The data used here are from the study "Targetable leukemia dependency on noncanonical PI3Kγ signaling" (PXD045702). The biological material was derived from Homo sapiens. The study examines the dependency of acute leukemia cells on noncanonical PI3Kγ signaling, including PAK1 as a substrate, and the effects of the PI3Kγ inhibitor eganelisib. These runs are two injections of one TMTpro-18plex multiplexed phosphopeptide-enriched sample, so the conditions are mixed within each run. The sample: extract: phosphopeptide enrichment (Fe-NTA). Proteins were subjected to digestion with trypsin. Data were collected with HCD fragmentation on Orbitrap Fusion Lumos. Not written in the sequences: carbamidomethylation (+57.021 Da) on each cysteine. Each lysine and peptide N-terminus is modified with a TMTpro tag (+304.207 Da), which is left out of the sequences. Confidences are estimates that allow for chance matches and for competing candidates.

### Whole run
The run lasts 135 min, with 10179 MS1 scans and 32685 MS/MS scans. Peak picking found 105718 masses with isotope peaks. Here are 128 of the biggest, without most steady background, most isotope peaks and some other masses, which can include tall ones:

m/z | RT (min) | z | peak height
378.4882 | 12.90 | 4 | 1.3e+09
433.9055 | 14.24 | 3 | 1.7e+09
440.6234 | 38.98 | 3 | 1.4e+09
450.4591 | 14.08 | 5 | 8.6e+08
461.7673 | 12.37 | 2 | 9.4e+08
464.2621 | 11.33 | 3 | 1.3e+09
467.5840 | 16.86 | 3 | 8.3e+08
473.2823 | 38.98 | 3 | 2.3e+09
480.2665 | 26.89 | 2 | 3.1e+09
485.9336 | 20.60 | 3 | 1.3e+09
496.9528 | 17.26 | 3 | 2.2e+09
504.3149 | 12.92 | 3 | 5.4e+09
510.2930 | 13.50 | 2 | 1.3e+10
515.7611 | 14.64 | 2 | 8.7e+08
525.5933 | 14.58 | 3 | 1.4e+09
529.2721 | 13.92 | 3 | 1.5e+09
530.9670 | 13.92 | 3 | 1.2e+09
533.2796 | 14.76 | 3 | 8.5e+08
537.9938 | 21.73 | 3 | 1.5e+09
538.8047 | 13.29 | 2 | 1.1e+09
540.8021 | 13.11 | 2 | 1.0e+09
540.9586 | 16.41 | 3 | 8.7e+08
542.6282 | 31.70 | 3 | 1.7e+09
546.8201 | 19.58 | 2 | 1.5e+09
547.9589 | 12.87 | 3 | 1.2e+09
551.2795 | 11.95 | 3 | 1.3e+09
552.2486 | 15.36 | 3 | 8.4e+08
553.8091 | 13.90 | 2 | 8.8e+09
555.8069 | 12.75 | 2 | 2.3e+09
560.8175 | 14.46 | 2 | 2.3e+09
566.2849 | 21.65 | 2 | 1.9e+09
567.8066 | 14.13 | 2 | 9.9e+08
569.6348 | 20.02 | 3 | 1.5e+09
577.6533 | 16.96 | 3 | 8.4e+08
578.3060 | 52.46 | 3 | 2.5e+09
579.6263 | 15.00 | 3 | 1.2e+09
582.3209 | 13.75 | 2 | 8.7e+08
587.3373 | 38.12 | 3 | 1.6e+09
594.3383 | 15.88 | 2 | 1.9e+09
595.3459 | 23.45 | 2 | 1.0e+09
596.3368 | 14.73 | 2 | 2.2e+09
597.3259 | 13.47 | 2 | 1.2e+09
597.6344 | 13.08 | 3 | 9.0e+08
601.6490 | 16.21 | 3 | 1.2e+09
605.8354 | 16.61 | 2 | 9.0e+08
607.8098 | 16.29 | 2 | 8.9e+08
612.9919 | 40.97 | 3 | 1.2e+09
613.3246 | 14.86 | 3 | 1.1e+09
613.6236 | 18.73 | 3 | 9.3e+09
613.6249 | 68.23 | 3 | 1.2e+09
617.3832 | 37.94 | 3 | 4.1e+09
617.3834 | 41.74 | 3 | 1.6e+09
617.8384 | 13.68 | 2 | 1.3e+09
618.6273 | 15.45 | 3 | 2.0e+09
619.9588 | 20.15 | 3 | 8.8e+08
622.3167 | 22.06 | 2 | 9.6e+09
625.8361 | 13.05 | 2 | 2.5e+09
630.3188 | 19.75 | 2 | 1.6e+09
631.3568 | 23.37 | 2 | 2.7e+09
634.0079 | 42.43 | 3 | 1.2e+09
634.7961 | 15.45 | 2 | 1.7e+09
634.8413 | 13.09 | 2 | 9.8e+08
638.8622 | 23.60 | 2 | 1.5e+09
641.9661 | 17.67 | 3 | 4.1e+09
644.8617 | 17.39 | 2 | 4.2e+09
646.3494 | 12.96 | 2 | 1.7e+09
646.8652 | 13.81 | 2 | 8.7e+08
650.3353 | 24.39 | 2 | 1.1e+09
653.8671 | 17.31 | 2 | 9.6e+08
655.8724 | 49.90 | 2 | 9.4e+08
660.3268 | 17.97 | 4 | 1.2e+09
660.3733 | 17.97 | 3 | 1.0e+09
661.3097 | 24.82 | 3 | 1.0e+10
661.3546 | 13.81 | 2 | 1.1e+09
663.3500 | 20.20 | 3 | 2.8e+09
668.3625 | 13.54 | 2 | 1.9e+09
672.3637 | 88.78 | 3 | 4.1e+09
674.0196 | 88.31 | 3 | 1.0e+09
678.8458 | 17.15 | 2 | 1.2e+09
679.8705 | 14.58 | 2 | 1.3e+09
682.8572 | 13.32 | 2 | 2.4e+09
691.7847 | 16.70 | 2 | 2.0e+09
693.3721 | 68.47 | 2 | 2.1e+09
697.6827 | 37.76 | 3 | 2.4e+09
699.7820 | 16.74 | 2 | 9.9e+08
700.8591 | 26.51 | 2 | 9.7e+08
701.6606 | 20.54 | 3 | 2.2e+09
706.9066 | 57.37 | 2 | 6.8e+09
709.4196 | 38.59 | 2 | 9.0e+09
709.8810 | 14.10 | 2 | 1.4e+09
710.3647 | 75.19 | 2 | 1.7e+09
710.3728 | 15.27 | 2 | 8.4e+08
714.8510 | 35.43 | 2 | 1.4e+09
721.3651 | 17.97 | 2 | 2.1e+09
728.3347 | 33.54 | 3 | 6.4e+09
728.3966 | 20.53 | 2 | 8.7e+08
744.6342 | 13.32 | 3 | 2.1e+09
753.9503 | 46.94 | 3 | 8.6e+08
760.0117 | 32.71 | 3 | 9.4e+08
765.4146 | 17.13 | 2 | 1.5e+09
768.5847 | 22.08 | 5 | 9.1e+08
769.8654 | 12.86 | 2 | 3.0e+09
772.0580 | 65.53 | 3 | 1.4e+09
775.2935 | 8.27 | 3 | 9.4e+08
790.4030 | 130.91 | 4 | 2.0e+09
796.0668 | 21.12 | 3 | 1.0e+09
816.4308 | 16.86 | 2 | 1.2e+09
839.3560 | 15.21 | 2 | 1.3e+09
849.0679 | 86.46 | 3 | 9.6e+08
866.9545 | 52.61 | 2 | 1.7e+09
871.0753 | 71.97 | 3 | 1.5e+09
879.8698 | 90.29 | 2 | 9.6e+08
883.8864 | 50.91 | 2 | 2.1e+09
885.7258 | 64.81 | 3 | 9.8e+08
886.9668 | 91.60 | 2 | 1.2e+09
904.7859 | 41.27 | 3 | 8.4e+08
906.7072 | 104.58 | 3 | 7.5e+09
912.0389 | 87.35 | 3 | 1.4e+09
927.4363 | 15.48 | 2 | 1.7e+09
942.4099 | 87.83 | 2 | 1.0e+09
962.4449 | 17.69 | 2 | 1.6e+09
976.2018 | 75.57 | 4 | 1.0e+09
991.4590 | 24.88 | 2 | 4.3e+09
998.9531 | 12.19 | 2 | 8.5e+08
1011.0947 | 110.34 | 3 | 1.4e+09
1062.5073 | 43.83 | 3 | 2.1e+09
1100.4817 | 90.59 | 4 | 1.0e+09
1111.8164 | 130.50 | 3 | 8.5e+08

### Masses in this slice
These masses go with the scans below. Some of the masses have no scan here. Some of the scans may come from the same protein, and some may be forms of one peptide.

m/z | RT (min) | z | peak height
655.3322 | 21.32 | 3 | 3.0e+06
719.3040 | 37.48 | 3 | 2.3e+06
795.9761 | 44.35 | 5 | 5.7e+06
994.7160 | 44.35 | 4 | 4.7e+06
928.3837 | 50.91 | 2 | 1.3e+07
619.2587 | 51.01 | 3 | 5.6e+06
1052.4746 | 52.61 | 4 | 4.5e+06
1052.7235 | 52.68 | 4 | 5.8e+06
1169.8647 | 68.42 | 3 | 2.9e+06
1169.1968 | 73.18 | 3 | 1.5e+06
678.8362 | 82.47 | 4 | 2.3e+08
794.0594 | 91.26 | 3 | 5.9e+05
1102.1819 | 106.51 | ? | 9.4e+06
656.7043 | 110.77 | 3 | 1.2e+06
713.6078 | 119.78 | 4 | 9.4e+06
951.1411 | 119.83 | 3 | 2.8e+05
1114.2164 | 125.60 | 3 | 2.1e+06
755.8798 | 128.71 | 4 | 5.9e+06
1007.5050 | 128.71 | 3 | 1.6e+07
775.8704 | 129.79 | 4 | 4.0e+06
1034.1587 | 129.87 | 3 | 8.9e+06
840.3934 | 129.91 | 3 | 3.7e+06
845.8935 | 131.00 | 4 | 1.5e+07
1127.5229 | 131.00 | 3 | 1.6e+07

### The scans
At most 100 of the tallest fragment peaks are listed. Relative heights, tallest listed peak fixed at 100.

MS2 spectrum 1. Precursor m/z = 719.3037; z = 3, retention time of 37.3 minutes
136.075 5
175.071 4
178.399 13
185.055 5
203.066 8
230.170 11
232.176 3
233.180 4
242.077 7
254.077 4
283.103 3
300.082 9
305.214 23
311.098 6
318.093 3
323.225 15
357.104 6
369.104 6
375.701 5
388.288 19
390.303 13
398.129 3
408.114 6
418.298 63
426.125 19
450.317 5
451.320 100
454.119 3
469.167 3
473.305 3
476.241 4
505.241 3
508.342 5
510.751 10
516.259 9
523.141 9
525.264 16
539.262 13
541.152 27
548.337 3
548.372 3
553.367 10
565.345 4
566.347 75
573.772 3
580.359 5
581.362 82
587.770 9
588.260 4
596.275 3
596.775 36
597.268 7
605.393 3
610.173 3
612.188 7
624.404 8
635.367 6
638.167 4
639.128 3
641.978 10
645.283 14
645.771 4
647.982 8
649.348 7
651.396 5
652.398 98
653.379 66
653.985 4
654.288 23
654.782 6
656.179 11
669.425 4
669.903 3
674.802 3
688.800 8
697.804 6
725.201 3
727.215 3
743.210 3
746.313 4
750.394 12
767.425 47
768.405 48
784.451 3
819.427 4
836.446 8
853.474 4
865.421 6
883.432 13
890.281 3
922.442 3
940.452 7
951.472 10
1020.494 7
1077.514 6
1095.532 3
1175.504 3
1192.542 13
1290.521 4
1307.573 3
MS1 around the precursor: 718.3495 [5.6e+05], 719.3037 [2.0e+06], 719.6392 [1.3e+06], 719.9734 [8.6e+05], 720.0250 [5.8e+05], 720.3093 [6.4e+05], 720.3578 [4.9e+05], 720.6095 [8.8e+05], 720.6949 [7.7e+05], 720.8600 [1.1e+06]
Fragment annotation: 451.320 [y1 +K], 566.347 [y2 +D], 653.379 [y3 +S], 768.405 [y4 +D], 883.432 [y5 +D], 940.452 [y6 +G], 418.298 [b1 +L], 581.362 [b2 +Y], 652.398 [b3 +A], 767.425 [b4 +D], 548.337 [y2-H2O], 635.367 [y3-H2O], 750.394 [y4-H2O], 375.701 [y4-H2O²⁺], 865.421 [y5-H2O], 922.442 [y6-H2O], 505.241 [y7-H3PO4²⁺], 836.446 [b5-H3PO4], 951.472 [b6-H3PO4], 1175.504 [b8-H3PO4], 1290.521 [b9-H3PO4], 390.303 [a1], 553.367 [a2], 624.404 [a3], 175.071 [int DS-CO], 185.055 [int DS-H2O], 203.066 [int DS], 300.082 [int DDS-H2O], 318.093 [int DDS], 136.075 [imm Y], 305.214 [intact tag]
Top candidate: LYADS(ph)DS(ph)GDDSDK
How sure: 99%
Lower-ranked matches: none found
Protein: Kinesin-like protein KIF1C (KIF1C, O43896)

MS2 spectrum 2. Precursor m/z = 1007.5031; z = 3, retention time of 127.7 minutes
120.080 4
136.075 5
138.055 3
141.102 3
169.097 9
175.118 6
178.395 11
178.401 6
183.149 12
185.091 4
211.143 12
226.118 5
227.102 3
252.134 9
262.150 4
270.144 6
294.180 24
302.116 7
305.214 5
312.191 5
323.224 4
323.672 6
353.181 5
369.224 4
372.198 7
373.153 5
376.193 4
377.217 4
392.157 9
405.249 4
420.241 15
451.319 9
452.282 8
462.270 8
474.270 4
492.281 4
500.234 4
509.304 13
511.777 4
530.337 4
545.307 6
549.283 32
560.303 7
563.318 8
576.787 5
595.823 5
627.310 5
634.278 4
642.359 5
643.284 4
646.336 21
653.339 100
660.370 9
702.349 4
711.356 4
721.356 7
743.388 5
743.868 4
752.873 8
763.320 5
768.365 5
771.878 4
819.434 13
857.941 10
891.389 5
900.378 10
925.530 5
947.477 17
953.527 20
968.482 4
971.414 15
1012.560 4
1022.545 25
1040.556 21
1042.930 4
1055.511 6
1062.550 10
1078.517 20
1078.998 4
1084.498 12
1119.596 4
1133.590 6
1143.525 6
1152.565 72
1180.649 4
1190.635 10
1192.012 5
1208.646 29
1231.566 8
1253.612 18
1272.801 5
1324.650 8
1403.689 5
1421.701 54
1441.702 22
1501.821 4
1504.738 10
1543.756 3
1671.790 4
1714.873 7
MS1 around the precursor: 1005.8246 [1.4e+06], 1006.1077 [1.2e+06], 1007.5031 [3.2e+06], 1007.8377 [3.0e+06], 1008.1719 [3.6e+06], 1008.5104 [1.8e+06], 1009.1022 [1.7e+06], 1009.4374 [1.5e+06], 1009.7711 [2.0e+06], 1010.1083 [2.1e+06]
Fragment annotation: 175.118 [y1 +R], 262.150 [y2 +S], 653.339 [y5 +PFF], 768.365 [y6 +D], 968.482 [y8 +SL], 1055.511 [y9 +S], 1152.565 [y10 +P], 576.787 [y10²⁺], 1253.612 [y11 +T], 627.310 [y11²⁺], 1324.650 [y12 +A], 1421.701 [y13 +P], 711.356 [y13²⁺], 420.241 [b1 +D], 549.283 [b2 +E], 646.336 [b3 +P], 743.388 [b4 +P], 953.527 [b6 +PL], 1040.556 [b7 +S], 1208.646 [b9 +PA], 1403.689 [y13-H2O], 702.349 [y13-H2O²⁺], 1504.738 [y14-H3PO4], 752.873 [y14-H3PO4²⁺], 1714.873 [y16-H3PO4], 857.941 [y16-H3PO4²⁺], 1022.545 [b7-H2O], 1119.596 [b8-H2O], 1190.635 [b9-H2O], 1501.821 [b12-H3PO4], 925.530 [a6], 1012.560 [a7], 1180.649 [a9], 141.102 [int PA-CO], 169.097 [int PA], 183.149 [int PL-CO], 185.091 [int SP], 211.143 [int PL], 227.102 [int EP], 252.134 [int PAT-H2O], 270.144 [int PAT], 353.181 [int SPAP], 392.157 [int PLT(ph)], 405.249 [int PPPL], 492.281 [int PPPLS], 500.234 [int PSSLD], 563.318 [int PPLSPA], 120.080 [imm F], 305.214 [intact tag]
Top candidate: DEPPPLSPAPLT(ph)PATPSSLDPFFSR
How sure: 99%
Lower-ranked matches: none found
Protein: E3 ubiquitin-protein ligase HUWE1 (HUWE1, Q7Z6Z7)

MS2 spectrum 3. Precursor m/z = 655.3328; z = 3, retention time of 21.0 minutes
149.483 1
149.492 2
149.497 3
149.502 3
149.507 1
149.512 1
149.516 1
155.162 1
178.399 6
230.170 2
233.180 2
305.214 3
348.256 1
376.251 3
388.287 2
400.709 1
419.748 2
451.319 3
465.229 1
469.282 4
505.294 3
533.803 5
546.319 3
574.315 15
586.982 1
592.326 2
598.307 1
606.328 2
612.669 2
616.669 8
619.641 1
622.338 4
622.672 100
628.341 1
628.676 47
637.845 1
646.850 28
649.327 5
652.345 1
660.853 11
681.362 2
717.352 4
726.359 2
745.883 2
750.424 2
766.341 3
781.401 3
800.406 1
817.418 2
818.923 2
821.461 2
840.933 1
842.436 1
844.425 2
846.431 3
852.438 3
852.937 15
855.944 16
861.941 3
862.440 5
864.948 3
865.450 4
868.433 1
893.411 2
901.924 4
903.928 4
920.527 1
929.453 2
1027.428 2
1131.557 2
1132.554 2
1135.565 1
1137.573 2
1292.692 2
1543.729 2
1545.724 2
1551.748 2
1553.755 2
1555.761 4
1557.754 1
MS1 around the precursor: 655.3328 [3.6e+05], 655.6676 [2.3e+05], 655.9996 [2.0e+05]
Fragment annotation: 451.319 [y1 +K], 419.748 [y4²⁺ +ACR], 469.282 [y5²⁺ +V], 533.803 [y6²⁺ +E], 1292.692 [y8 +PE], 646.850 [y8²⁺], 376.251 [b1 +A], 505.294 [b2 +E], 1027.428 [b6], 750.424 [y3-NH3], 821.461 [y4-NH3], 920.527 [y5-NH3], 637.845 [y8-H2O²⁺], 681.362 [y9-H3PO4²⁺], 745.883 [y10-H3PO4²⁺], 574.315 [b3-H3PO4], 800.406 [b5-H3PO4], 929.453 [b6-H3PO4], 348.256 [a1], 622.672 [prec-H3PO4³⁺], 649.327 [prec-H2O³⁺], 305.214 [intact tag]
Top candidate: AES(ph)PEEVACRK
How sure: 99%
Lower-ranked matches: none found
Protein: E3 ubiquitin-protein ligase HUWE1 (HUWE1, Q7Z6Z7)

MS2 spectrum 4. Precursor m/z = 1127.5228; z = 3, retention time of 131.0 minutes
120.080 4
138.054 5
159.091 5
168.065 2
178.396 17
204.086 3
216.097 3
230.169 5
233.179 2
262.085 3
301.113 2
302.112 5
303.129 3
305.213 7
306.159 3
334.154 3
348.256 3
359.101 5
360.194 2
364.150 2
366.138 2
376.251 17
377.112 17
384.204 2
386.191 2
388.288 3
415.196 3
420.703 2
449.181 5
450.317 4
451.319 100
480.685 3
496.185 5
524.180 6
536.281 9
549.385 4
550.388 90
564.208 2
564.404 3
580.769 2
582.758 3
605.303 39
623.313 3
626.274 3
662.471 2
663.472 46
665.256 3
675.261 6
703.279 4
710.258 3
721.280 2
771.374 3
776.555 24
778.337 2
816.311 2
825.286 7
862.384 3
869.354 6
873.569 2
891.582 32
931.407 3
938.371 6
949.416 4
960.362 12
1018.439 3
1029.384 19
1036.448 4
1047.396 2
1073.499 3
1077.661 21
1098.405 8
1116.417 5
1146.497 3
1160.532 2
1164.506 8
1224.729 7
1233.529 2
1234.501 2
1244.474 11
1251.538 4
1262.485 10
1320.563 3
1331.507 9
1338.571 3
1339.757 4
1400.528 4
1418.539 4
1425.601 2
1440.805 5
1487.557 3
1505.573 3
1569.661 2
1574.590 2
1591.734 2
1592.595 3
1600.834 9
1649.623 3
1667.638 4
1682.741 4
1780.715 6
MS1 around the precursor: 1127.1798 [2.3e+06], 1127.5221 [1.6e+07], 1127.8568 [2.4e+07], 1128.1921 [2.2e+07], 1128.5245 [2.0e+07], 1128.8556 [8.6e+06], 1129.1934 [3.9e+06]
Fragment annotation: 451.319 [y1 +K], 550.388 [y2 +V], 663.472 [y3 +L], 776.555 [y4 +L], 891.582 [y5 +D], 1077.661 [y6 +W], 1224.729 [y7 +F], 1339.757 [y8 +D], 1440.805 [y9 +T], 1600.834 [y10 +C], 376.251 [b1 +A], 536.281 [b2 +C], 703.279 [b3 +S(ph)], 960.362 [b5 +PC], 1047.396 [b6 +S], 1262.485 [b8 +SQ], 1667.638 [b13], 1780.715 [b14 +I], 873.569 [y5-H2O], 605.303 [b3-H3PO4], 862.384 [b5-H3PO4], 949.416 [b6-H3PO4], 1029.384 [b6-H2O], 1036.448 [b7-H3PO4], 1116.417 [b7-H2O], 1164.506 [b8-H3PO4], 1244.474 [b8-H2O], 1251.538 [b9-H3PO4], 1331.507 [b9-H2O], 1338.571 [b10-H3PO4], 1418.539 [b10-H2O], 1425.601 [b11-H3PO4], 1505.573 [b11-H2O], 1592.595 [b12-H2O], 1569.661 [b13-H3PO4], 1649.623 [b13-H2O], 1682.741 [b14-H3PO4], 348.256 [a1], 216.097 [int SQ], 262.085 [int CT], 302.112 [int WD], 303.129 [int SSQ], 306.159 [int FW-CO], 334.154 [int FW], 359.101 [int CTD-H2O], 364.150 [int TDF], 377.112 [int CTD], 415.196 [int WDL], 449.181 [int DFW], 524.180 [int CTDF], 564.208 [int DFWD], 120.080 [imm F], 159.091 [imm W], 305.213 [intact tag]
Top candidate: ACS(ph)PCSSQSSSSGICTDFWDLLVK
How sure: 99%
Lower-ranked matches: none found
Protein: E3 ubiquitin-protein ligase HUWE1 (HUWE1, Q7Z6Z7)

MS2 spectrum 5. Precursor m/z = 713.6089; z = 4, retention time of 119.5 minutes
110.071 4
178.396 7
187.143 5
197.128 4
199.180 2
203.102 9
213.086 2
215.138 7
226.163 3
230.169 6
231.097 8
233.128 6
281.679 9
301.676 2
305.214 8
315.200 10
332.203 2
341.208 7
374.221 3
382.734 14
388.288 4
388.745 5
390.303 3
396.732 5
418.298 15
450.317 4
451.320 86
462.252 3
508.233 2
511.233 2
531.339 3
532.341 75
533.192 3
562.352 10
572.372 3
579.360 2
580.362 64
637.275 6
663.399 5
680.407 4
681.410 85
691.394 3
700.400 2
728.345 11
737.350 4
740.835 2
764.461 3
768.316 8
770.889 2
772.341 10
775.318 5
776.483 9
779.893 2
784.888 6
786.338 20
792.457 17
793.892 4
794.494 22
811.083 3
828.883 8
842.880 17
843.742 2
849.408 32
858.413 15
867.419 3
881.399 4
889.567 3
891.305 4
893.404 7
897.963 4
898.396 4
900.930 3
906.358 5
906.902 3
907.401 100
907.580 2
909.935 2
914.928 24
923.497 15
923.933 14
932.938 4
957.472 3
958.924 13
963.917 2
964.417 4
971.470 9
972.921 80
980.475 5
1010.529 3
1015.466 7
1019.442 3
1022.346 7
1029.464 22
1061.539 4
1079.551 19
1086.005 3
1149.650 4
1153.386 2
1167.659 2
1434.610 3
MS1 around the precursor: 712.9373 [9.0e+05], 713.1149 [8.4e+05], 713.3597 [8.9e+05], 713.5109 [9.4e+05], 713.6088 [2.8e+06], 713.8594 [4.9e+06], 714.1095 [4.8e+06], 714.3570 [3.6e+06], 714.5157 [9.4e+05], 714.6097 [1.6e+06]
Fragment annotation: 451.320 [y1 +K], 226.163 [y1²⁺], 580.362 [y2 +E], 681.410 [y3 +T], 341.208 [y3²⁺], 794.494 [y4 +L], 907.580 [y5 +I], 1167.659 [y7 +EM], 418.298 [b1 +I], 532.341 [b2 +N], 792.457 [b4 +PY], 923.497 [b5 +M], 1010.529 [b6 +S], 1434.610 [b9 +S(ph)PC], 786.338 [b10²⁺ +H], 842.880 [b11²⁺ +I], 907.401 [b12²⁺ +E], 972.921 [b13²⁺ +M], 1029.464 [b14²⁺ +I], 1086.005 [b15²⁺ +L], 562.352 [y2-H2O], 281.679 [y2-H2O²⁺], 663.399 [y3-H2O], 332.203 [y3-H2O²⁺], 776.483 [y4-H2O], 388.745 [y4-H2O²⁺], 889.567 [y5-H2O], 1149.650 [y7-H2O], 700.400 [y9-H2O²⁺], 1079.551 [b7-H3PO4], 737.350 [b10-H3PO4²⁺], 793.892 [b11-H3PO4²⁺], 858.413 [b12-H3PO4²⁺], 898.396 [b12-H2O²⁺], 923.933 [b13-H3PO4²⁺], 963.917 [b13-H2O²⁺], 964.417 [b13-NH3²⁺], 980.475 [b14-H3PO4²⁺], 390.303 [a1], 764.461 [a4], 187.143 [int LT-CO], 197.128 [int LT-H2O], 203.102 [int TE-CO], 213.086 [int TE-H2O], 215.138 [int LT], 231.097 [int TE], 508.233 [int PCHI], 511.233 [int HIEM], 637.275 [int PCHIE], 768.316 [int PCHIEM], 110.071 [imm H], 305.214 [intact tag]
Top candidate: INPYMSS(ph)PCHIEMILTEK
How sure: 98%
Lower-ranked matches: none found
Protein: Large ribosomal subunit protein uL22 (RPL17, P18621)

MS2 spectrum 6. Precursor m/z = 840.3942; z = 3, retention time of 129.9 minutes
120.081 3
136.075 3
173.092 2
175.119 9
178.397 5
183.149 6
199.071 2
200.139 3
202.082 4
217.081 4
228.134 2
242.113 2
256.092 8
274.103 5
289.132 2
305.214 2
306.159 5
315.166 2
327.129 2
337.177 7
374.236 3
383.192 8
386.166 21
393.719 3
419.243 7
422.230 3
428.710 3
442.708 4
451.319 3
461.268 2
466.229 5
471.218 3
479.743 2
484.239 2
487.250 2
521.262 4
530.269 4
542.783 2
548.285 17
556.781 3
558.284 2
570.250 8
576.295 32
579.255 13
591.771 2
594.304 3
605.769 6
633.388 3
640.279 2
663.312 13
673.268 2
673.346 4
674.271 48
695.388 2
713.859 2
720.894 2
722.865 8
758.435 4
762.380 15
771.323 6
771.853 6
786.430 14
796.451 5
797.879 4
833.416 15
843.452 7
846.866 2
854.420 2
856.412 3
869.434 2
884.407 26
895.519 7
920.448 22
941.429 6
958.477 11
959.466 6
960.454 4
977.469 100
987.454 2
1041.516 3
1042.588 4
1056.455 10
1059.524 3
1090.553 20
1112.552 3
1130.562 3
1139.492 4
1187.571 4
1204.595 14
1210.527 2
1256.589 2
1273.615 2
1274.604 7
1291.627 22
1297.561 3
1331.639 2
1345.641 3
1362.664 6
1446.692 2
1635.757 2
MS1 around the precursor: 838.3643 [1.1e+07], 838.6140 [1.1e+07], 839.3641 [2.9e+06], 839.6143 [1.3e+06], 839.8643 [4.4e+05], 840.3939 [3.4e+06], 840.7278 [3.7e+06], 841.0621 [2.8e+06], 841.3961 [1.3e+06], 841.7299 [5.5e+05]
Fragment annotation: 175.119 [y1 +R], 306.159 [y2 +M], 419.243 [y3 +L], 548.285 [y4 +E], 663.312 [y5 +D], 762.380 [y6 +V], 833.416 [y7 +A], 920.448 [y8 +S], 977.469 [y9 +G], 1090.553 [y10 +L], 1204.595 [y11 +N], 1291.627 [y12 +S], 1362.664 [y13 +A], 1635.757 [y16 +GDT], 674.271 [b3 +S(ph)SD], 771.323 [b4 +P], 884.407 [b5 +L], 941.429 [b6 +G], 1056.455 [b7 +D], 289.132 [y2-NH3], 530.269 [y4-H2O], 959.466 [y9-H2O], 1187.571 [y11-NH3], 1273.615 [y12-H2O], 1274.604 [y12-NH3], 1345.641 [y13-NH3], 1446.692 [y14-NH3], 461.268 [b2-H3PO4], 576.295 [b3-H3PO4], 673.346 [b4-H3PO4], 786.430 [b5-H3PO4], 843.452 [b6-H3PO4], 958.477 [b7-H3PO4], 1059.524 [b8-H3PO4], 1139.492 [b8-H2O], 1130.562 [b9-H3PO4], 1210.527 [b9-H2O], 1297.561 [b10-H2O], 1331.639 [b11-H3PO4], 856.412 [a5], 173.092 [int TA], 199.071 [int DT-H2O], 200.139 [int NL-CO], 202.082 [int SN], 217.081 [int DT], 228.134 [int NL], 256.092 [int GDT-H2O], 274.103 [int GDT], 315.166 [int SNL], 383.192 [int DPLG], 484.239 [int PLGDT], 305.214 [intact tag]
Top candidate: S(ph)SDPLGDTASNLGSAVDELMR
How sure: 60%
Lower-ranked matches: SS(ph)DPLGDTASNLGSAVDELMR (prob. 40%)
Protein: E3 ubiquitin-protein ligase HUWE1 (HUWE1, Q7Z6Z7)

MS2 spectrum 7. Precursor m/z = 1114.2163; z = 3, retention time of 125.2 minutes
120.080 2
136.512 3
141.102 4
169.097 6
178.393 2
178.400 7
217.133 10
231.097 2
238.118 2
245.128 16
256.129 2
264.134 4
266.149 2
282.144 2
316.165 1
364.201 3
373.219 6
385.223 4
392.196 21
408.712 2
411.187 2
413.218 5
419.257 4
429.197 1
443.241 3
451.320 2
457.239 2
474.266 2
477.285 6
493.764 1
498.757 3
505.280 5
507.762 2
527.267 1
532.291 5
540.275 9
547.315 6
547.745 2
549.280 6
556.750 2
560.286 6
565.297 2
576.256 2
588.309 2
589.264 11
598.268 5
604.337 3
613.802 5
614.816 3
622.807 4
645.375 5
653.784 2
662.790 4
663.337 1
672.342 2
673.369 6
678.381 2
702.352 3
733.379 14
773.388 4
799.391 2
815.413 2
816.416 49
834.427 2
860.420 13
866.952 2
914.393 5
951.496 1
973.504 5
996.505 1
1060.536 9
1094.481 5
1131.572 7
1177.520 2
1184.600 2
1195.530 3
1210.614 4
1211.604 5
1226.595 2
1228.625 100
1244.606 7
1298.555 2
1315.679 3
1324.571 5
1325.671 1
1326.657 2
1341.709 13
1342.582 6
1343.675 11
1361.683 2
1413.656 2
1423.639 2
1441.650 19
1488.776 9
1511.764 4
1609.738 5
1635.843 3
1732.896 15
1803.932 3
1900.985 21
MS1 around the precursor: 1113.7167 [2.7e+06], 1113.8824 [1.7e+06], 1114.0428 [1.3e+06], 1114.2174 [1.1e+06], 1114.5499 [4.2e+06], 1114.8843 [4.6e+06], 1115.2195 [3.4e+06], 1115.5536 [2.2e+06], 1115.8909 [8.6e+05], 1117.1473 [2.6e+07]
Fragment annotation: none made
Top candidate: no reliable match

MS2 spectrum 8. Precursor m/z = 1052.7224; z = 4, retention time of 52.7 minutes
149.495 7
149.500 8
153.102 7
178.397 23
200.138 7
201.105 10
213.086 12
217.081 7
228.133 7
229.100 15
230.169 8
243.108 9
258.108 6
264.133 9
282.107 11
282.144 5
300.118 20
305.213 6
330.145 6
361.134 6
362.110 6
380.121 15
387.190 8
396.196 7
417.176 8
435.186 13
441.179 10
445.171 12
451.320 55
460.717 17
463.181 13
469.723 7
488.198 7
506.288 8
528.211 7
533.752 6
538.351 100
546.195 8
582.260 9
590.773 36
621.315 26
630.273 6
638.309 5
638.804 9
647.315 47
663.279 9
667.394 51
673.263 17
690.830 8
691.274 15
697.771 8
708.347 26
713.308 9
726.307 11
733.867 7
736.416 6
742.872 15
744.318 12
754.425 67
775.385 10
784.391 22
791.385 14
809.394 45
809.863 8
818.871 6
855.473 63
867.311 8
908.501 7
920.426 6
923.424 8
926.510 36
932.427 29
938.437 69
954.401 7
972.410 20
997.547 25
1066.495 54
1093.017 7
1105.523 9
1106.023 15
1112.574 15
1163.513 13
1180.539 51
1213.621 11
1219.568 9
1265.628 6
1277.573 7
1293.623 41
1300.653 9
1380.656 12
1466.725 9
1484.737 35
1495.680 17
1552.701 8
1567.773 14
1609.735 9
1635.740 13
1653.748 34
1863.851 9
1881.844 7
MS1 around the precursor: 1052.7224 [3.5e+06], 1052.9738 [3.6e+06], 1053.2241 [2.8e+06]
Fragment annotation: 451.320 [y1 +K], 538.351 [y2 +S], 667.394 [y3 +E], 754.425 [y4 +S], 855.473 [y5 +T], 926.510 [y6 +A], 997.547 [y7 +A], 1112.574 [y8 +D], 1213.621 [y9 +T], 1300.653 [y10 +S], 1484.737 [y12 +PS], 742.872 [y12²⁺], 1863.851 [y15 +PTT(ph)], 932.427 [y15²⁺], 1163.513 [y19²⁺], 1277.573 [y21²⁺ +PM], 506.288 [b2 +SN], 621.315 [b3 +D], 708.347 [b4 +S], 809.394 [b5 +T], 938.437 [b6 +E], 1066.495 [b7 +Q], 1180.539 [b8 +N], 1293.623 [b9 +L], 1380.656 [b10 +S], 1495.680 [b11 +D], 1552.701 [b12 +G], 1653.748 [b13 +T], 1881.844 [b15 +PM], 736.416 [y4-H2O], 908.501 [y6-H2O], 1466.725 [y12-H2O], 733.867 [y12-H2O²⁺], 1567.773 [y13-H3PO4], 784.391 [y13-H3PO4²⁺], 923.424 [y15-H2O²⁺], 791.385 [b5-H2O], 920.426 [b6-H2O], 1635.740 [b13-H2O], 1265.628 [a9], 200.138 [int NL-CO], 201.105 [int PM-CO], 213.086 [int PD], 217.081 [int TD], 228.133 [int NL], 229.100 [int PM], 243.108 [int QN], 258.108 [int EQ], 282.107 [int PDS-H2O], 300.118 [int PDS], 361.134 [int SDGT], 362.110 [int PTT(ph)-H2O], 380.121 [int PTT(ph)], 441.179 [int PMPD], 463.181 [int PDSY], 488.198 [int PSSTD], 528.211 [int PMPDS], 691.274 [int PMPDSY], 305.213 [intact tag]
Top candidate: SNDSTEQNLSDGTPMPDSYPTT(ph)PSSTDAATSESK with an M+1 precursor
How sure: 90%
Lower-ranked matches: SNDSTEQNLSDGTPMPDSYPTTPS(ph)STDAATSESK with an M+1 precursor (prob. 5%)
Protein: E3 ubiquitin-protein ligase HUWE1 (HUWE1, Q7Z6Z7)

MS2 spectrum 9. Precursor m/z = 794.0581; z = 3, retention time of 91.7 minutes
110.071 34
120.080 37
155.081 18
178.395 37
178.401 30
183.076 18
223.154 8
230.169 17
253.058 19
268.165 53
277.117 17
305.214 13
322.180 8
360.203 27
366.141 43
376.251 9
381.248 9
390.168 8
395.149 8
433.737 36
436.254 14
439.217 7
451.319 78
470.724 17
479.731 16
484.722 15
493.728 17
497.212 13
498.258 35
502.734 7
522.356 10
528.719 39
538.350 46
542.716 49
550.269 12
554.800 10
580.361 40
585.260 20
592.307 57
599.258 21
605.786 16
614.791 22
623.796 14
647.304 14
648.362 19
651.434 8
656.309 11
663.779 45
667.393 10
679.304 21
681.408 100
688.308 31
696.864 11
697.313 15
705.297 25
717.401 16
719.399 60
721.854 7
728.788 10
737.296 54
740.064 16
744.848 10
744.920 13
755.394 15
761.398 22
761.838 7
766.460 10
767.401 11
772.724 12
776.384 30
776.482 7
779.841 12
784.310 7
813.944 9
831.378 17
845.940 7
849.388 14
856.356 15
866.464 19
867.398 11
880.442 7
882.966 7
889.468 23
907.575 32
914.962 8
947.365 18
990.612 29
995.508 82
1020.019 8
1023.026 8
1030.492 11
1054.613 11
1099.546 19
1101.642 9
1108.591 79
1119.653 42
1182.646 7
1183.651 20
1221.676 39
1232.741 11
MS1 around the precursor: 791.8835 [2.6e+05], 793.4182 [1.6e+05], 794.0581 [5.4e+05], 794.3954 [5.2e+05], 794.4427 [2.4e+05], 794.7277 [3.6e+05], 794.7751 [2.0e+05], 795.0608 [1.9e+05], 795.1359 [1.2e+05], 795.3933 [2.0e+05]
Against scan 5, this peptide measures about 471.25 Da lighter. The peaks in common include scan 5's y1, y2, y3 and y5. Moved by the same mass, divided by the ion's charge: that scan's b13²⁺ to 737.296 (b9²⁺ here).
Fragment annotation: 451.319 [y1 +K], 580.361 [y2 +E], 681.408 [y3 +T], 907.575 [y5 +IL], 1054.613 [y6 +M(ox)], 1183.651 [y7 +E], 717.401 [y9²⁺ +HI], 845.940 [y11²⁺ +PC], 436.254 [b1 +M], 947.365 [b5], 542.716 [b6²⁺ +H], 599.258 [b7²⁺ +I], 663.779 [b8²⁺ +E], 737.296 [b9²⁺ +M(ox)], 776.482 [y4-H2O], 990.612 [y6-CH4SO], 1119.653 [y7-CH4SO], 1232.741 [y8-CH4SO], 813.944 [y11-CH4SO²⁺], 592.307 [b3-H3PO4], 849.388 [b5-H3PO4], 493.728 [b6-H3PO4²⁺], 550.269 [b7-H3PO4²⁺], 614.791 [b8-H3PO4²⁺], 688.308 [b9-H3PO4²⁺], 744.848 [b10-H3PO4²⁺], 761.398 [prec-H3PO4³⁺], 772.724 [prec-CH4SO³⁺], 390.168 [int IEM(ox)], 395.149 [int PCH], 784.310 [int PCHIEM(ox)], 110.071 [imm H], 305.214 [intact tag]
Top candidate: MSS(ph)PCHIEM(ox)ILTEK
How sure: 80%
Lower-ranked matches: MS(ph)SPCHIEM(ox)ILTEK (prob. 20%)
Protein: Large ribosomal subunit protein uL22 (RPL17, P18621)

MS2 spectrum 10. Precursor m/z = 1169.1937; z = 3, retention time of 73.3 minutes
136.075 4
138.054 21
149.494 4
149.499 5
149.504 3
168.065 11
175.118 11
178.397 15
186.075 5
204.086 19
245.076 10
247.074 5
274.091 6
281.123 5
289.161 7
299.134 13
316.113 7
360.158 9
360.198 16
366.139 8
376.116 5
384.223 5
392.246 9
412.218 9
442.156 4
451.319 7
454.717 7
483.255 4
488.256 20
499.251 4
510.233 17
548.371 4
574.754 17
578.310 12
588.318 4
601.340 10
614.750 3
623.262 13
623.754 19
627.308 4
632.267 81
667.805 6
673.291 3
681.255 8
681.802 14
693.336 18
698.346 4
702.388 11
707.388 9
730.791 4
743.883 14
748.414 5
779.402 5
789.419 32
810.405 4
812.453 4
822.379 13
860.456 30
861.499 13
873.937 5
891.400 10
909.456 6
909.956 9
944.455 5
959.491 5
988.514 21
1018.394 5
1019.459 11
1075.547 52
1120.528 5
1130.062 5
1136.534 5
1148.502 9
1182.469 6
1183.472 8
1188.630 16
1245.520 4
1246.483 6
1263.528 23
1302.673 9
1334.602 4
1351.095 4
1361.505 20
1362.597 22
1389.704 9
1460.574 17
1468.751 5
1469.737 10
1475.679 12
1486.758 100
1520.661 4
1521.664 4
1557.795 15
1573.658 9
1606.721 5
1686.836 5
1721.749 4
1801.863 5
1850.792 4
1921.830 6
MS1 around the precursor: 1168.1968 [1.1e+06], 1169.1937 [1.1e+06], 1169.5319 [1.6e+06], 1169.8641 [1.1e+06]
Fragment annotation: 175.118 [y1 +R], 289.161 [y2 +N], 360.198 [y3 +A], 488.256 [y4 +Q], 601.340 [y5 +L], 702.388 [y6 +T], 789.419 [y7 +S], 860.456 [y8 +A], 988.514 [y9 +Q], 1075.547 [y10 +S], 1188.630 [y11 +L], 1302.673 [y12 +N], 1389.704 [y13 +S], 1486.758 [y14 +P], 743.883 [y14²⁺], 1557.795 [y15 +A], 779.402 [y15²⁺], 1686.836 [y16 +E], 1801.863 [y17 +D], 392.246 [b1 +S], 578.310 [b3 +GE], 693.336 [b4 +D], 822.379 [b5 +E], 1246.483 [b8 +S(ph)QE], 1361.505 [b9 +D], 1460.574 [b10 +V], 1573.658 [b11 +L], 1468.751 [y14-H2O], 1469.737 [y14-NH3], 891.400 [b6-H3PO4], 1019.459 [b7-H3PO4], 1148.502 [b8-H3PO4], 1263.528 [b9-H3PO4], 1362.597 [b10-H3PO4], 1475.679 [b11-H3PO4], 1606.721 [b12-H3PO4], 1721.749 [b13-H3PO4], 1850.792 [b14-H3PO4], 1921.830 [b15-H3PO4], 1136.534 [prec-H3PO4³⁺], 245.076 [int ED], 247.074 [int MD], 281.123 [int PSN-H2O], 299.134 [int PSN], 316.113 [int DEA], 360.158 [int LMD], 376.116 [int MDE], 412.218 [int PSNL], 499.251 [int PSNLS], 627.308 [int PSNLSQ]
Top candidate: SGEDES(ph)QEDVLMDEAPSNLSQASTLQANR
How sure: 99%
Lower-ranked matches: none found
Protein: E3 ubiquitin-protein ligase HUWE1 (HUWE1, Q7Z6Z7)

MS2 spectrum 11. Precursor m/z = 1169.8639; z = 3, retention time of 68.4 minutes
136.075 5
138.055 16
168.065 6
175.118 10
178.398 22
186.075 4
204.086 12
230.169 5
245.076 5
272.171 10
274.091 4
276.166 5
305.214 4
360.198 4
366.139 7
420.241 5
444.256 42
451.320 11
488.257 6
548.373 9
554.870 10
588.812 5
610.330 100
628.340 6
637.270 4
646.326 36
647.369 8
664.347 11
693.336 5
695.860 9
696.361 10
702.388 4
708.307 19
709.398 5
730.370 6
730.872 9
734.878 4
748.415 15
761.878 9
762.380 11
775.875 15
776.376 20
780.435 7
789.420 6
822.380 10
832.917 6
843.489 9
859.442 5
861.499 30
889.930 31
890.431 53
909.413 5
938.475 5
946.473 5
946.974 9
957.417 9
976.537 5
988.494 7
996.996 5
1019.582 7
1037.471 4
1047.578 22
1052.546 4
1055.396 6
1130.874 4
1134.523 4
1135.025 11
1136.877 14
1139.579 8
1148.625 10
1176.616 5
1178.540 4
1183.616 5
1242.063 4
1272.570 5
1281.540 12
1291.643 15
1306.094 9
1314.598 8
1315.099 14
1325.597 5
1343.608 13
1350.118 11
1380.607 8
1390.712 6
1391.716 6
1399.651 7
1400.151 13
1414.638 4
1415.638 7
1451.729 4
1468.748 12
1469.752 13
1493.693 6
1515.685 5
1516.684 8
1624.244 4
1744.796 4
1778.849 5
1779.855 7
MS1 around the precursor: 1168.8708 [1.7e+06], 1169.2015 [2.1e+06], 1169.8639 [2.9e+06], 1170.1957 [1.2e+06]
Fragment annotation: 175.118 [y1 +R], 360.198 [y3 +AN], 488.257 [y4 +Q], 702.388 [y6 +TL], 789.420 [y7 +S], 693.336 [b4], 822.380 [b5 +E], 909.413 [b6 +S], 1037.471 [b7 +Q], 1281.540 [b9 +ED], 1380.607 [b10 +V], 1493.693 [b11 +L], 1468.748 [y14-H3PO4], 734.878 [y14-H3PO4²⁺], 1415.638 [y26-H3PO4²⁺], 305.214 [intact tag], 1469.752 [y14-H3PO4 iso1]
Top candidate: SGEDESQEDVLMDEAPSNLS(ph)QASTLQANR with an M+2 precursor
How sure: 60%
Lower-ranked matches: SGEDESQEDVLMDEAPS(ph)NLSQASTLQANR with an M+2 precursor (prob. 25%)
Protein: E3 ubiquitin-protein ligase HUWE1 (HUWE1, Q7Z6Z7)

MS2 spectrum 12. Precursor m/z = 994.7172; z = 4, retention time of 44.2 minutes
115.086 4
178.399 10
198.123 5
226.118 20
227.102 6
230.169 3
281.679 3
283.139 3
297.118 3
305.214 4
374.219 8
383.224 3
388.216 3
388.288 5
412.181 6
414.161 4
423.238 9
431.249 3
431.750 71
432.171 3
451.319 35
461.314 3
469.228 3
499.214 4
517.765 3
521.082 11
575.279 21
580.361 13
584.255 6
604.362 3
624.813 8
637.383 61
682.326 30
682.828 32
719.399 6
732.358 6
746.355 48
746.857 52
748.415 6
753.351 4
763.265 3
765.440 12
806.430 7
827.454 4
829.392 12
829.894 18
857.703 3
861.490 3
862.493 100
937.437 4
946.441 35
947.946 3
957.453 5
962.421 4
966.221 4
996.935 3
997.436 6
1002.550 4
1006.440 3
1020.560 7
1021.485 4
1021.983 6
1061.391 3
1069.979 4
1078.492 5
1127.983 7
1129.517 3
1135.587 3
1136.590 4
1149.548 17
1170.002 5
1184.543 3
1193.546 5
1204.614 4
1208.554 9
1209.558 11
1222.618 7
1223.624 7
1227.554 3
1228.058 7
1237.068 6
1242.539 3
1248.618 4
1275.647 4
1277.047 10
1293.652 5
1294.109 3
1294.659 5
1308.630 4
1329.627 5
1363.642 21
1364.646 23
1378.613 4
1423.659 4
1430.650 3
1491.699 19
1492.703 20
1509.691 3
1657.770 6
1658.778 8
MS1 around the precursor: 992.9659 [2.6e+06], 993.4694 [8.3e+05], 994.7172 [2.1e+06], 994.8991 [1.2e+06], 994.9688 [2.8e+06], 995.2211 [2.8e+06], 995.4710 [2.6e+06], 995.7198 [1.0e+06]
Fragment annotation: 451.319 [y1 +K], 580.361 [y2 +E], 637.383 [y3 +G], 765.440 [y4 +Q], 383.224 [y4²⁺], 862.493 [y5 +P], 431.750 [y5²⁺], 1020.560 [y7 +GT], 1135.587 [y8 +D], 1222.618 [y9 +S], 1293.652 [y10 +A], 461.314 [b1 +R], 719.399 [b3 +EE], 806.430 [b4 +S], 517.765 [b6²⁺ +PM], 1149.548 [b7 +D], 575.279 [b7²⁺], 1248.618 [b8 +V], 624.813 [b8²⁺], 1363.642 [b9 +D], 682.326 [b9²⁺], 1491.699 [b10 +Q], 746.355 [b10²⁺], 1069.979 [b16²⁺], 281.679 [y2-H2O²⁺], 748.415 [y4-NH3], 374.219 [y4-H2O²⁺], 423.238 [y5-NH3²⁺], 1002.550 [y7-H2O], 1204.614 [y9-H2O], 1275.647 [y10-H2O], 1657.770 [b12-H3PO4], 829.392 [b12-H3PO4²⁺], 996.935 [b15-H2O²⁺], 997.436 [b15-NH3²⁺], 1078.492 [b17-H3PO4²⁺], 1277.047 [b20-NH3²⁺], 198.123 [int QP-CO], 226.118 [int QP], 283.139 [int PQG], 412.181 [int PQGE], 432.171 [int DTQS], 499.214 [int PSAQD], 305.214 [intact tag], 682.828 [b9²⁺ iso1], 746.857 [b10²⁺ iso1], 829.894 [b12-H3PO4²⁺ iso1], 1136.590 [y8 iso1], 1223.624 [y9 iso1], 1294.659 [y10 iso1], 1364.646 [b9 iso1], 1492.703 [b10 iso1], 1658.778 [b12-H3PO4 iso1]
Top candidate: REESPMDVDQPS(ph)PSAQDTQSIASDGTPQGEK
How sure: 95%
Lower-ranked matches: none found
Protein: E3 ubiquitin-protein ligase HUWE1 (HUWE1, Q7Z6Z7)

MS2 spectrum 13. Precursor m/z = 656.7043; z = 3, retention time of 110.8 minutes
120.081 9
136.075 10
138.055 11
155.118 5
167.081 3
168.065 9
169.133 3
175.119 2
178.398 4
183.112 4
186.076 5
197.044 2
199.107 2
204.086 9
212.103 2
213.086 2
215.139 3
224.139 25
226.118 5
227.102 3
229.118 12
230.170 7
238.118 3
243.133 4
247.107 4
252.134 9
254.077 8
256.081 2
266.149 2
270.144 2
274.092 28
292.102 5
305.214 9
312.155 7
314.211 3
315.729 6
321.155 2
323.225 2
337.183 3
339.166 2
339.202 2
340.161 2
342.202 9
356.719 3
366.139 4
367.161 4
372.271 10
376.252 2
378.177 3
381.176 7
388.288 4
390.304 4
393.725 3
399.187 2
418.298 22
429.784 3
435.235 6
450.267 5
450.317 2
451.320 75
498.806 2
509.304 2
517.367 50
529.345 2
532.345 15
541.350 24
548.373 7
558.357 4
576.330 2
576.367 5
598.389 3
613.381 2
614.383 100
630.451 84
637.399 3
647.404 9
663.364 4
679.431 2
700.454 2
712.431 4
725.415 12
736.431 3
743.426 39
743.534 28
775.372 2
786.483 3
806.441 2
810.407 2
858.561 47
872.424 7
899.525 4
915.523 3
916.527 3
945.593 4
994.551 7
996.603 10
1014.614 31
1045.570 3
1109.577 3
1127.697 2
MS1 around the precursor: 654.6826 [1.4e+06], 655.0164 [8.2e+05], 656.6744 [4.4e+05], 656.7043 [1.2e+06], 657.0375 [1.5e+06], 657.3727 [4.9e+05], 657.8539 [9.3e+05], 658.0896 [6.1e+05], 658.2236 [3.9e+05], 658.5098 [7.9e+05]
Fragment annotation: 451.320 [y1 +K], 614.383 [y2 +Y], 743.426 [y3 +E], 418.298 [b1 +I], 517.367 [b2 +V], 630.451 [b3 +L], 743.534 [b4 +L], 858.561 [b5 +D], 945.593 [b6 +S], 725.415 [y3-H2O], 1014.614 [b7-H3PO4], 1127.697 [b8-H3PO4], 390.304 [a1], 215.139 [int LE-CO], 229.118 [int LD], 243.133 [int LE], 342.202 [int LLD], 136.075 [imm Y], 305.214 [intact tag]
Top candidate: IVLLDSS(ph)LEYK
How sure: 95%
Lower-ranked matches: none found
Protein: T-complex protein 1 subunit gamma (CCT3, P49368)

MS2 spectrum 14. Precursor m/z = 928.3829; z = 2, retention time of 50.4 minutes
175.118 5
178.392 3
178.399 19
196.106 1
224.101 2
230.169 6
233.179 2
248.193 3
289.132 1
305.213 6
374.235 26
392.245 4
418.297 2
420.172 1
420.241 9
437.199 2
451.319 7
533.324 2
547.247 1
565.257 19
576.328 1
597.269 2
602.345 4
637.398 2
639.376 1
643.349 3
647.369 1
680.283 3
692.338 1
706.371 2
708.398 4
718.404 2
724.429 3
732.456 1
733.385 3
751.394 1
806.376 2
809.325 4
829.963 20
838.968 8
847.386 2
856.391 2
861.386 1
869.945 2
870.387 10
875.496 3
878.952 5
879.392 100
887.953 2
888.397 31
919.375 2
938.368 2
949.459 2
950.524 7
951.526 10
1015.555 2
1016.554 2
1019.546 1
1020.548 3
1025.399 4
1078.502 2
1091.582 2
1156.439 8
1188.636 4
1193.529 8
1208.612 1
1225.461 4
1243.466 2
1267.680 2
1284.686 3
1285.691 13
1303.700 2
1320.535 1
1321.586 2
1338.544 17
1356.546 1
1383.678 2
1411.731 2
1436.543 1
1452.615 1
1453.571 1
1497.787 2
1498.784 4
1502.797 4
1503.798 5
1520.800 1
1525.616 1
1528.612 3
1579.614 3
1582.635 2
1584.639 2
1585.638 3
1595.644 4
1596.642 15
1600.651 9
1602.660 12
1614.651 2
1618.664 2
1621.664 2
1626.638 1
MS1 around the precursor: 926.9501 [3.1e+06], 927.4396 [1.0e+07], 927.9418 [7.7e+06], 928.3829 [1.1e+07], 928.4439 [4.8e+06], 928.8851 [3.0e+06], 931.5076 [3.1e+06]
Fragment annotation: 175.118 [y1 +R], 437.199 [y3 +MM], 565.257 [y4 +Q], 680.283 [y5 +D], 809.325 [y6 +E], 938.368 [y7 +E], 1025.399 [y8 +S], 1156.439 [y9 +M], 420.241 [b1 +D], 533.324 [b2 +L], 289.132 [y2-NH3], 420.172 [y3-NH3], 547.247 [y4-H2O], 1225.461 [y10-H3PO4], 1338.544 [y11-H3PO4], 602.345 [b3-H3PO4], 733.385 [b4-H3PO4], 949.459 [b6-H3PO4], 1078.502 [b7-H3PO4], 1193.529 [b8-H3PO4], 1321.586 [b9-H3PO4], 1452.615 [b10-H3PO4], 392.245 [a1], 879.392 [prec-H3PO4²⁺], 919.375 [prec-H2O²⁺], 305.213 [intact tag]
Top candidate: DLS(ph)MSEEDQMMR
How sure: 99%
Lower-ranked matches: none found
Protein: E3 ubiquitin-protein ligase HUWE1 (HUWE1, Q7Z6Z7)

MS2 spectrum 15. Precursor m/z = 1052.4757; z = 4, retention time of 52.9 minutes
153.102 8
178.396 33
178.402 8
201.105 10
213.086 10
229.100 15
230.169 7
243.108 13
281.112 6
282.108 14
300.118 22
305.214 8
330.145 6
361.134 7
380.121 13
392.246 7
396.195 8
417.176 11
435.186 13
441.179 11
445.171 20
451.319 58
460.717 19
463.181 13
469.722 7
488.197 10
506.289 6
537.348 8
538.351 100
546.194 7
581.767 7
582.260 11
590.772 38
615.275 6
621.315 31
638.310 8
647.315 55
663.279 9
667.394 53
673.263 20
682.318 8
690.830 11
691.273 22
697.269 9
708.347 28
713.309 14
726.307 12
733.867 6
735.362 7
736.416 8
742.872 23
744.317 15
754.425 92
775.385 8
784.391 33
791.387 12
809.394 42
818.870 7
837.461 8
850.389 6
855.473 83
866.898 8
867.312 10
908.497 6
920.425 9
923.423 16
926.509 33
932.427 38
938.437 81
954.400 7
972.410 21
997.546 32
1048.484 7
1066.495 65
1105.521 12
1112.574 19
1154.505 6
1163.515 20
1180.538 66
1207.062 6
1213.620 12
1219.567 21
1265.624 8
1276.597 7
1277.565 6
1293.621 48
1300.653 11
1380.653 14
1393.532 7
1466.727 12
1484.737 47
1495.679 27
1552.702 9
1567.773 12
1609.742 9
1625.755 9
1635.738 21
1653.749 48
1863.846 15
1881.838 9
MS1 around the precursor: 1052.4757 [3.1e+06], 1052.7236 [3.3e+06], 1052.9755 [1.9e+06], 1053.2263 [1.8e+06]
Fragment annotation: 451.319 [y1 +K], 538.351 [y2 +S], 667.394 [y3 +E], 754.425 [y4 +S], 855.473 [y5 +T], 926.509 [y6 +A], 997.546 [y7 +A], 1112.574 [y8 +D], 1213.620 [y9 +T], 1300.653 [y10 +S], 1484.737 [y12 +PS], 742.872 [y12²⁺], 1863.846 [y15 +PTT(ph)], 932.427 [y15²⁺], 1163.515 [y19²⁺], 1277.565 [y21²⁺ +PM], 392.246 [b1 +S], 506.289 [b2 +N], 621.315 [b3 +D], 708.347 [b4 +S], 809.394 [b5 +T], 938.437 [b6 +E], 1066.495 [b7 +Q], 1180.538 [b8 +N], 1293.621 [b9 +L], 1380.653 [b10 +S], 1495.679 [b11 +D], 1552.702 [b12 +G], 1653.749 [b13 +T], 1881.838 [b15 +PM], 736.416 [y4-H2O], 837.461 [y5-H2O], 908.497 [y6-H2O], 1466.727 [y12-H2O], 733.867 [y12-H2O²⁺], 1567.773 [y13-H3PO4], 784.391 [y13-H3PO4²⁺], 923.423 [y15-H2O²⁺], 1154.505 [y19-H2O²⁺], 791.387 [b5-H2O], 920.425 [b6-H2O], 1048.484 [b7-H2O], 1276.597 [b9-NH3], 1635.738 [b13-H2O], 1265.624 [a9], 1625.755 [a13], 201.105 [int PM-CO], 213.086 [int PD], 229.100 [int PM], 243.108 [int QN], 282.108 [int PDS-H2O], 300.118 [int PDS], 330.145 [int TPM], 361.134 [int SDGT], 380.121 [int PTT(ph)], 441.179 [int PMPD], 463.181 [int PDSY], 488.197 [int PSSTD], 691.273 [int PMPDSY], 305.214 [intact tag]
Top candidate: SNDSTEQNLSDGTPMPDSYPTT(ph)PSSTDAATSESK
How sure: 90%
Lower-ranked matches: SNDSTEQNLSDGTPMPDSYPTTPS(ph)STDAATSESK (prob. 5%)
Protein: E3 ubiquitin-protein ligase HUWE1 (HUWE1, Q7Z6Z7)

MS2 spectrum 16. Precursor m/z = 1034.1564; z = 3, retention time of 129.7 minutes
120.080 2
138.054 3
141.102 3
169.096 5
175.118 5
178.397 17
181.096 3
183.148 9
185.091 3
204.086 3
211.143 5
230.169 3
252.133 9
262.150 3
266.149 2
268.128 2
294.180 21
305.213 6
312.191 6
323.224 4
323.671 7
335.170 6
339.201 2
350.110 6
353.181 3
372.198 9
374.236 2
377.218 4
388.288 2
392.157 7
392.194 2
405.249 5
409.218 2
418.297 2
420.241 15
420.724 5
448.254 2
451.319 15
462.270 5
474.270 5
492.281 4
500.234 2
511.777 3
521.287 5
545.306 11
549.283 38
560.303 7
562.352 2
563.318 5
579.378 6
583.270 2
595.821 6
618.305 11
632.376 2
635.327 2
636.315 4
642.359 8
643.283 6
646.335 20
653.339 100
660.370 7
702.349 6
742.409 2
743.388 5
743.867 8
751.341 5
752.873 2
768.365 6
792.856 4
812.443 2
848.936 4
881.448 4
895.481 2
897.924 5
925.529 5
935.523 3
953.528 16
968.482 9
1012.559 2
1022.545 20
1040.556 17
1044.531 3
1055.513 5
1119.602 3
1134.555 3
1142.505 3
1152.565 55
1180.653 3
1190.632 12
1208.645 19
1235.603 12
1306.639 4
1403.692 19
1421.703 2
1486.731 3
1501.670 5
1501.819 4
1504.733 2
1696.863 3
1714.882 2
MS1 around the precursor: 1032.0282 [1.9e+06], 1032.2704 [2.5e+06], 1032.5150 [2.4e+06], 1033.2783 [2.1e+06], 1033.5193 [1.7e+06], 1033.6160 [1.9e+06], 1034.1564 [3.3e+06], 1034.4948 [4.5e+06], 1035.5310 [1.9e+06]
Relative to scan 2, this peptide measures about 79.96 Da heavier. Shared peaks include scan 2's b6, y1, y2, y5, y6, y8, y9 and y10. Shifted by that mass, divided by the ion's charge: that scan's y13 to 1501.670, y13²⁺ to 751.341.
Fragment annotation: 175.118 [y1 +R], 262.150 [y2 +S], 409.218 [y3 +F], 653.339 [y5 +PF], 768.365 [y6 +D], 881.448 [y7 +L], 968.482 [y8 +S], 1055.513 [y9 +S], 1152.565 [y10 +P], 1501.670 [y13 +PAT(ph)], 751.341 [y13²⁺], 420.241 [b1 +D], 549.283 [b2 +E], 646.335 [b3 +P], 743.388 [b4 +P], 953.528 [b6 +PL], 1696.863 [b13], 392.194 [y3-NH3], 635.327 [y5-H2O], 636.315 [y5-NH3], 1134.555 [y10-H2O], 1235.603 [y11-H3PO4], 618.305 [y11-H3PO4²⁺], 1306.639 [y12-H3PO4], 1403.692 [y13-H3PO4], 702.349 [y13-H3PO4²⁺], 1504.733 [y14-H3PO4], 752.873 [y14-H3PO4²⁺], 792.856 [y14-H2O²⁺], 1714.882 [y16-H3PO4], 897.924 [y16-H2O²⁺], 935.523 [b6-H2O], 1022.545 [b7-H3PO4], 1119.602 [b8-H3PO4], 1190.632 [b9-H3PO4], 1501.819 [b12-H3PO4], 521.287 [a2], 925.529 [a6], 141.102 [int PA-CO], 169.096 [int PA], 183.148 [int PL-CO], 185.091 [int PS], 211.143 [int PL], 266.149 [int PAP], 294.180 [int PLT-H2O], 312.191 [int PLT], 350.110 [int PAT(ph)], 405.249 [int PPPL], 500.234 [int PSSLD], 643.283 [int PPLS(ph)PA], 120.080 [imm F], 305.213 [intact tag]
Top candidate: DEPPPLS(ph)PAPLTPAT(ph)PSSLDPFFSR
How sure: 85%
Lower-ranked matches: DEPPPLSPAPLT(ph)PAT(ph)PSSLDPFFSR (prob. 15%)
Protein: E3 ubiquitin-protein ligase HUWE1 (HUWE1, Q7Z6Z7)

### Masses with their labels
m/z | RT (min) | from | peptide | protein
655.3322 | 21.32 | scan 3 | AES(ph)PEEVACRK | HUWE1
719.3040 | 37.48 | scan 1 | LYADS(ph)DS(ph)GDDSDK | KIF1C
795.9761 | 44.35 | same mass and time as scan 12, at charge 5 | REESPMDVDQPS(ph)PSAQDTQSIASDGTPQGEK | HUWE1
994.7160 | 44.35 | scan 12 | REESPMDVDQPS(ph)PSAQDTQSIASDGTPQGEK | HUWE1
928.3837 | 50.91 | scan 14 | DLS(ph)MSEEDQMMR | HUWE1
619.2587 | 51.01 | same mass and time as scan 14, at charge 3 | DLS(ph)MSEEDQMMR | HUWE1
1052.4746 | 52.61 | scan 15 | SNDSTEQNLSDGTPMPDSYPTT(ph)PSSTDAATSESK (site uncertain) | HUWE1
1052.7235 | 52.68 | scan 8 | SNDSTEQNLSDGTPMPDSYPTT(ph)PSSTDAATSESK with an M+1 precursor (site uncertain) | HUWE1
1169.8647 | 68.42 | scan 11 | SGEDESQEDVLMDEAPSNLS(ph)QASTLQANR with an M+2 precursor (site uncertain) | HUWE1
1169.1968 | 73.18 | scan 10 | SGEDES(ph)QEDVLMDEAPSNLSQASTLQANR | HUWE1
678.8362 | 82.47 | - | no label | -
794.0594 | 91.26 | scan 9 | MSS(ph)PCHIEM(ox)ILTEK (site uncertain) | RPL17
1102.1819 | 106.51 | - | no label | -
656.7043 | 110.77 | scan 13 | IVLLDSS(ph)LEYK | CCT3
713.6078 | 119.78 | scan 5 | INPYMSS(ph)PCHIEMILTEK | RPL17
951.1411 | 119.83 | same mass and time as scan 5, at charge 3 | INPYMSS(ph)PCHIEMILTEK | RPL17
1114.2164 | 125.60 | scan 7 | no label | -
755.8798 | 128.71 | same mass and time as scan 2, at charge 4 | DEPPPLSPAPLT(ph)PATPSSLDPFFSR | HUWE1
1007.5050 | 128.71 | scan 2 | DEPPPLSPAPLT(ph)PATPSSLDPFFSR | HUWE1
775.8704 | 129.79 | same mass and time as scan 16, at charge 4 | DEPPPLS(ph)PAPLTPAT(ph)PSSLDPFFSR (site uncertain) | HUWE1
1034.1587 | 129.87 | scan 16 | DEPPPLS(ph)PAPLTPAT(ph)PSSLDPFFSR (site uncertain) | HUWE1
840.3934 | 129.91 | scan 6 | S(ph)SDPLGDTASNLGSAVDELMR (site uncertain) | HUWE1
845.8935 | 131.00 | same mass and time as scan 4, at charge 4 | ACS(ph)PCSSQSSSSGICTDFWDLLVK | HUWE1
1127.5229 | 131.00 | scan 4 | ACS(ph)PCSSQSSSSGICTDFWDLLVK | HUWE1

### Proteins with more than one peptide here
- Scans 2, 3, 4, 6, 8, 10, 11, 12, 14, 15 and 16: 8 peptides of E3 ubiquitin-protein ligase HUWE1 (HUWE1, Q7Z6Z7). These scans cover residues 648-668, 1366-1377, 1393-1403, 2372-2400, 2726-2759, 3371-3394, 3805-3835 and 3913-3937 of its 4374 residues.
- Scans 5 and 9: 2 peptides of Large ribosomal subunit protein uL22 (RPL17, P18621). These scans cover residues 136-153 of its 184 residues.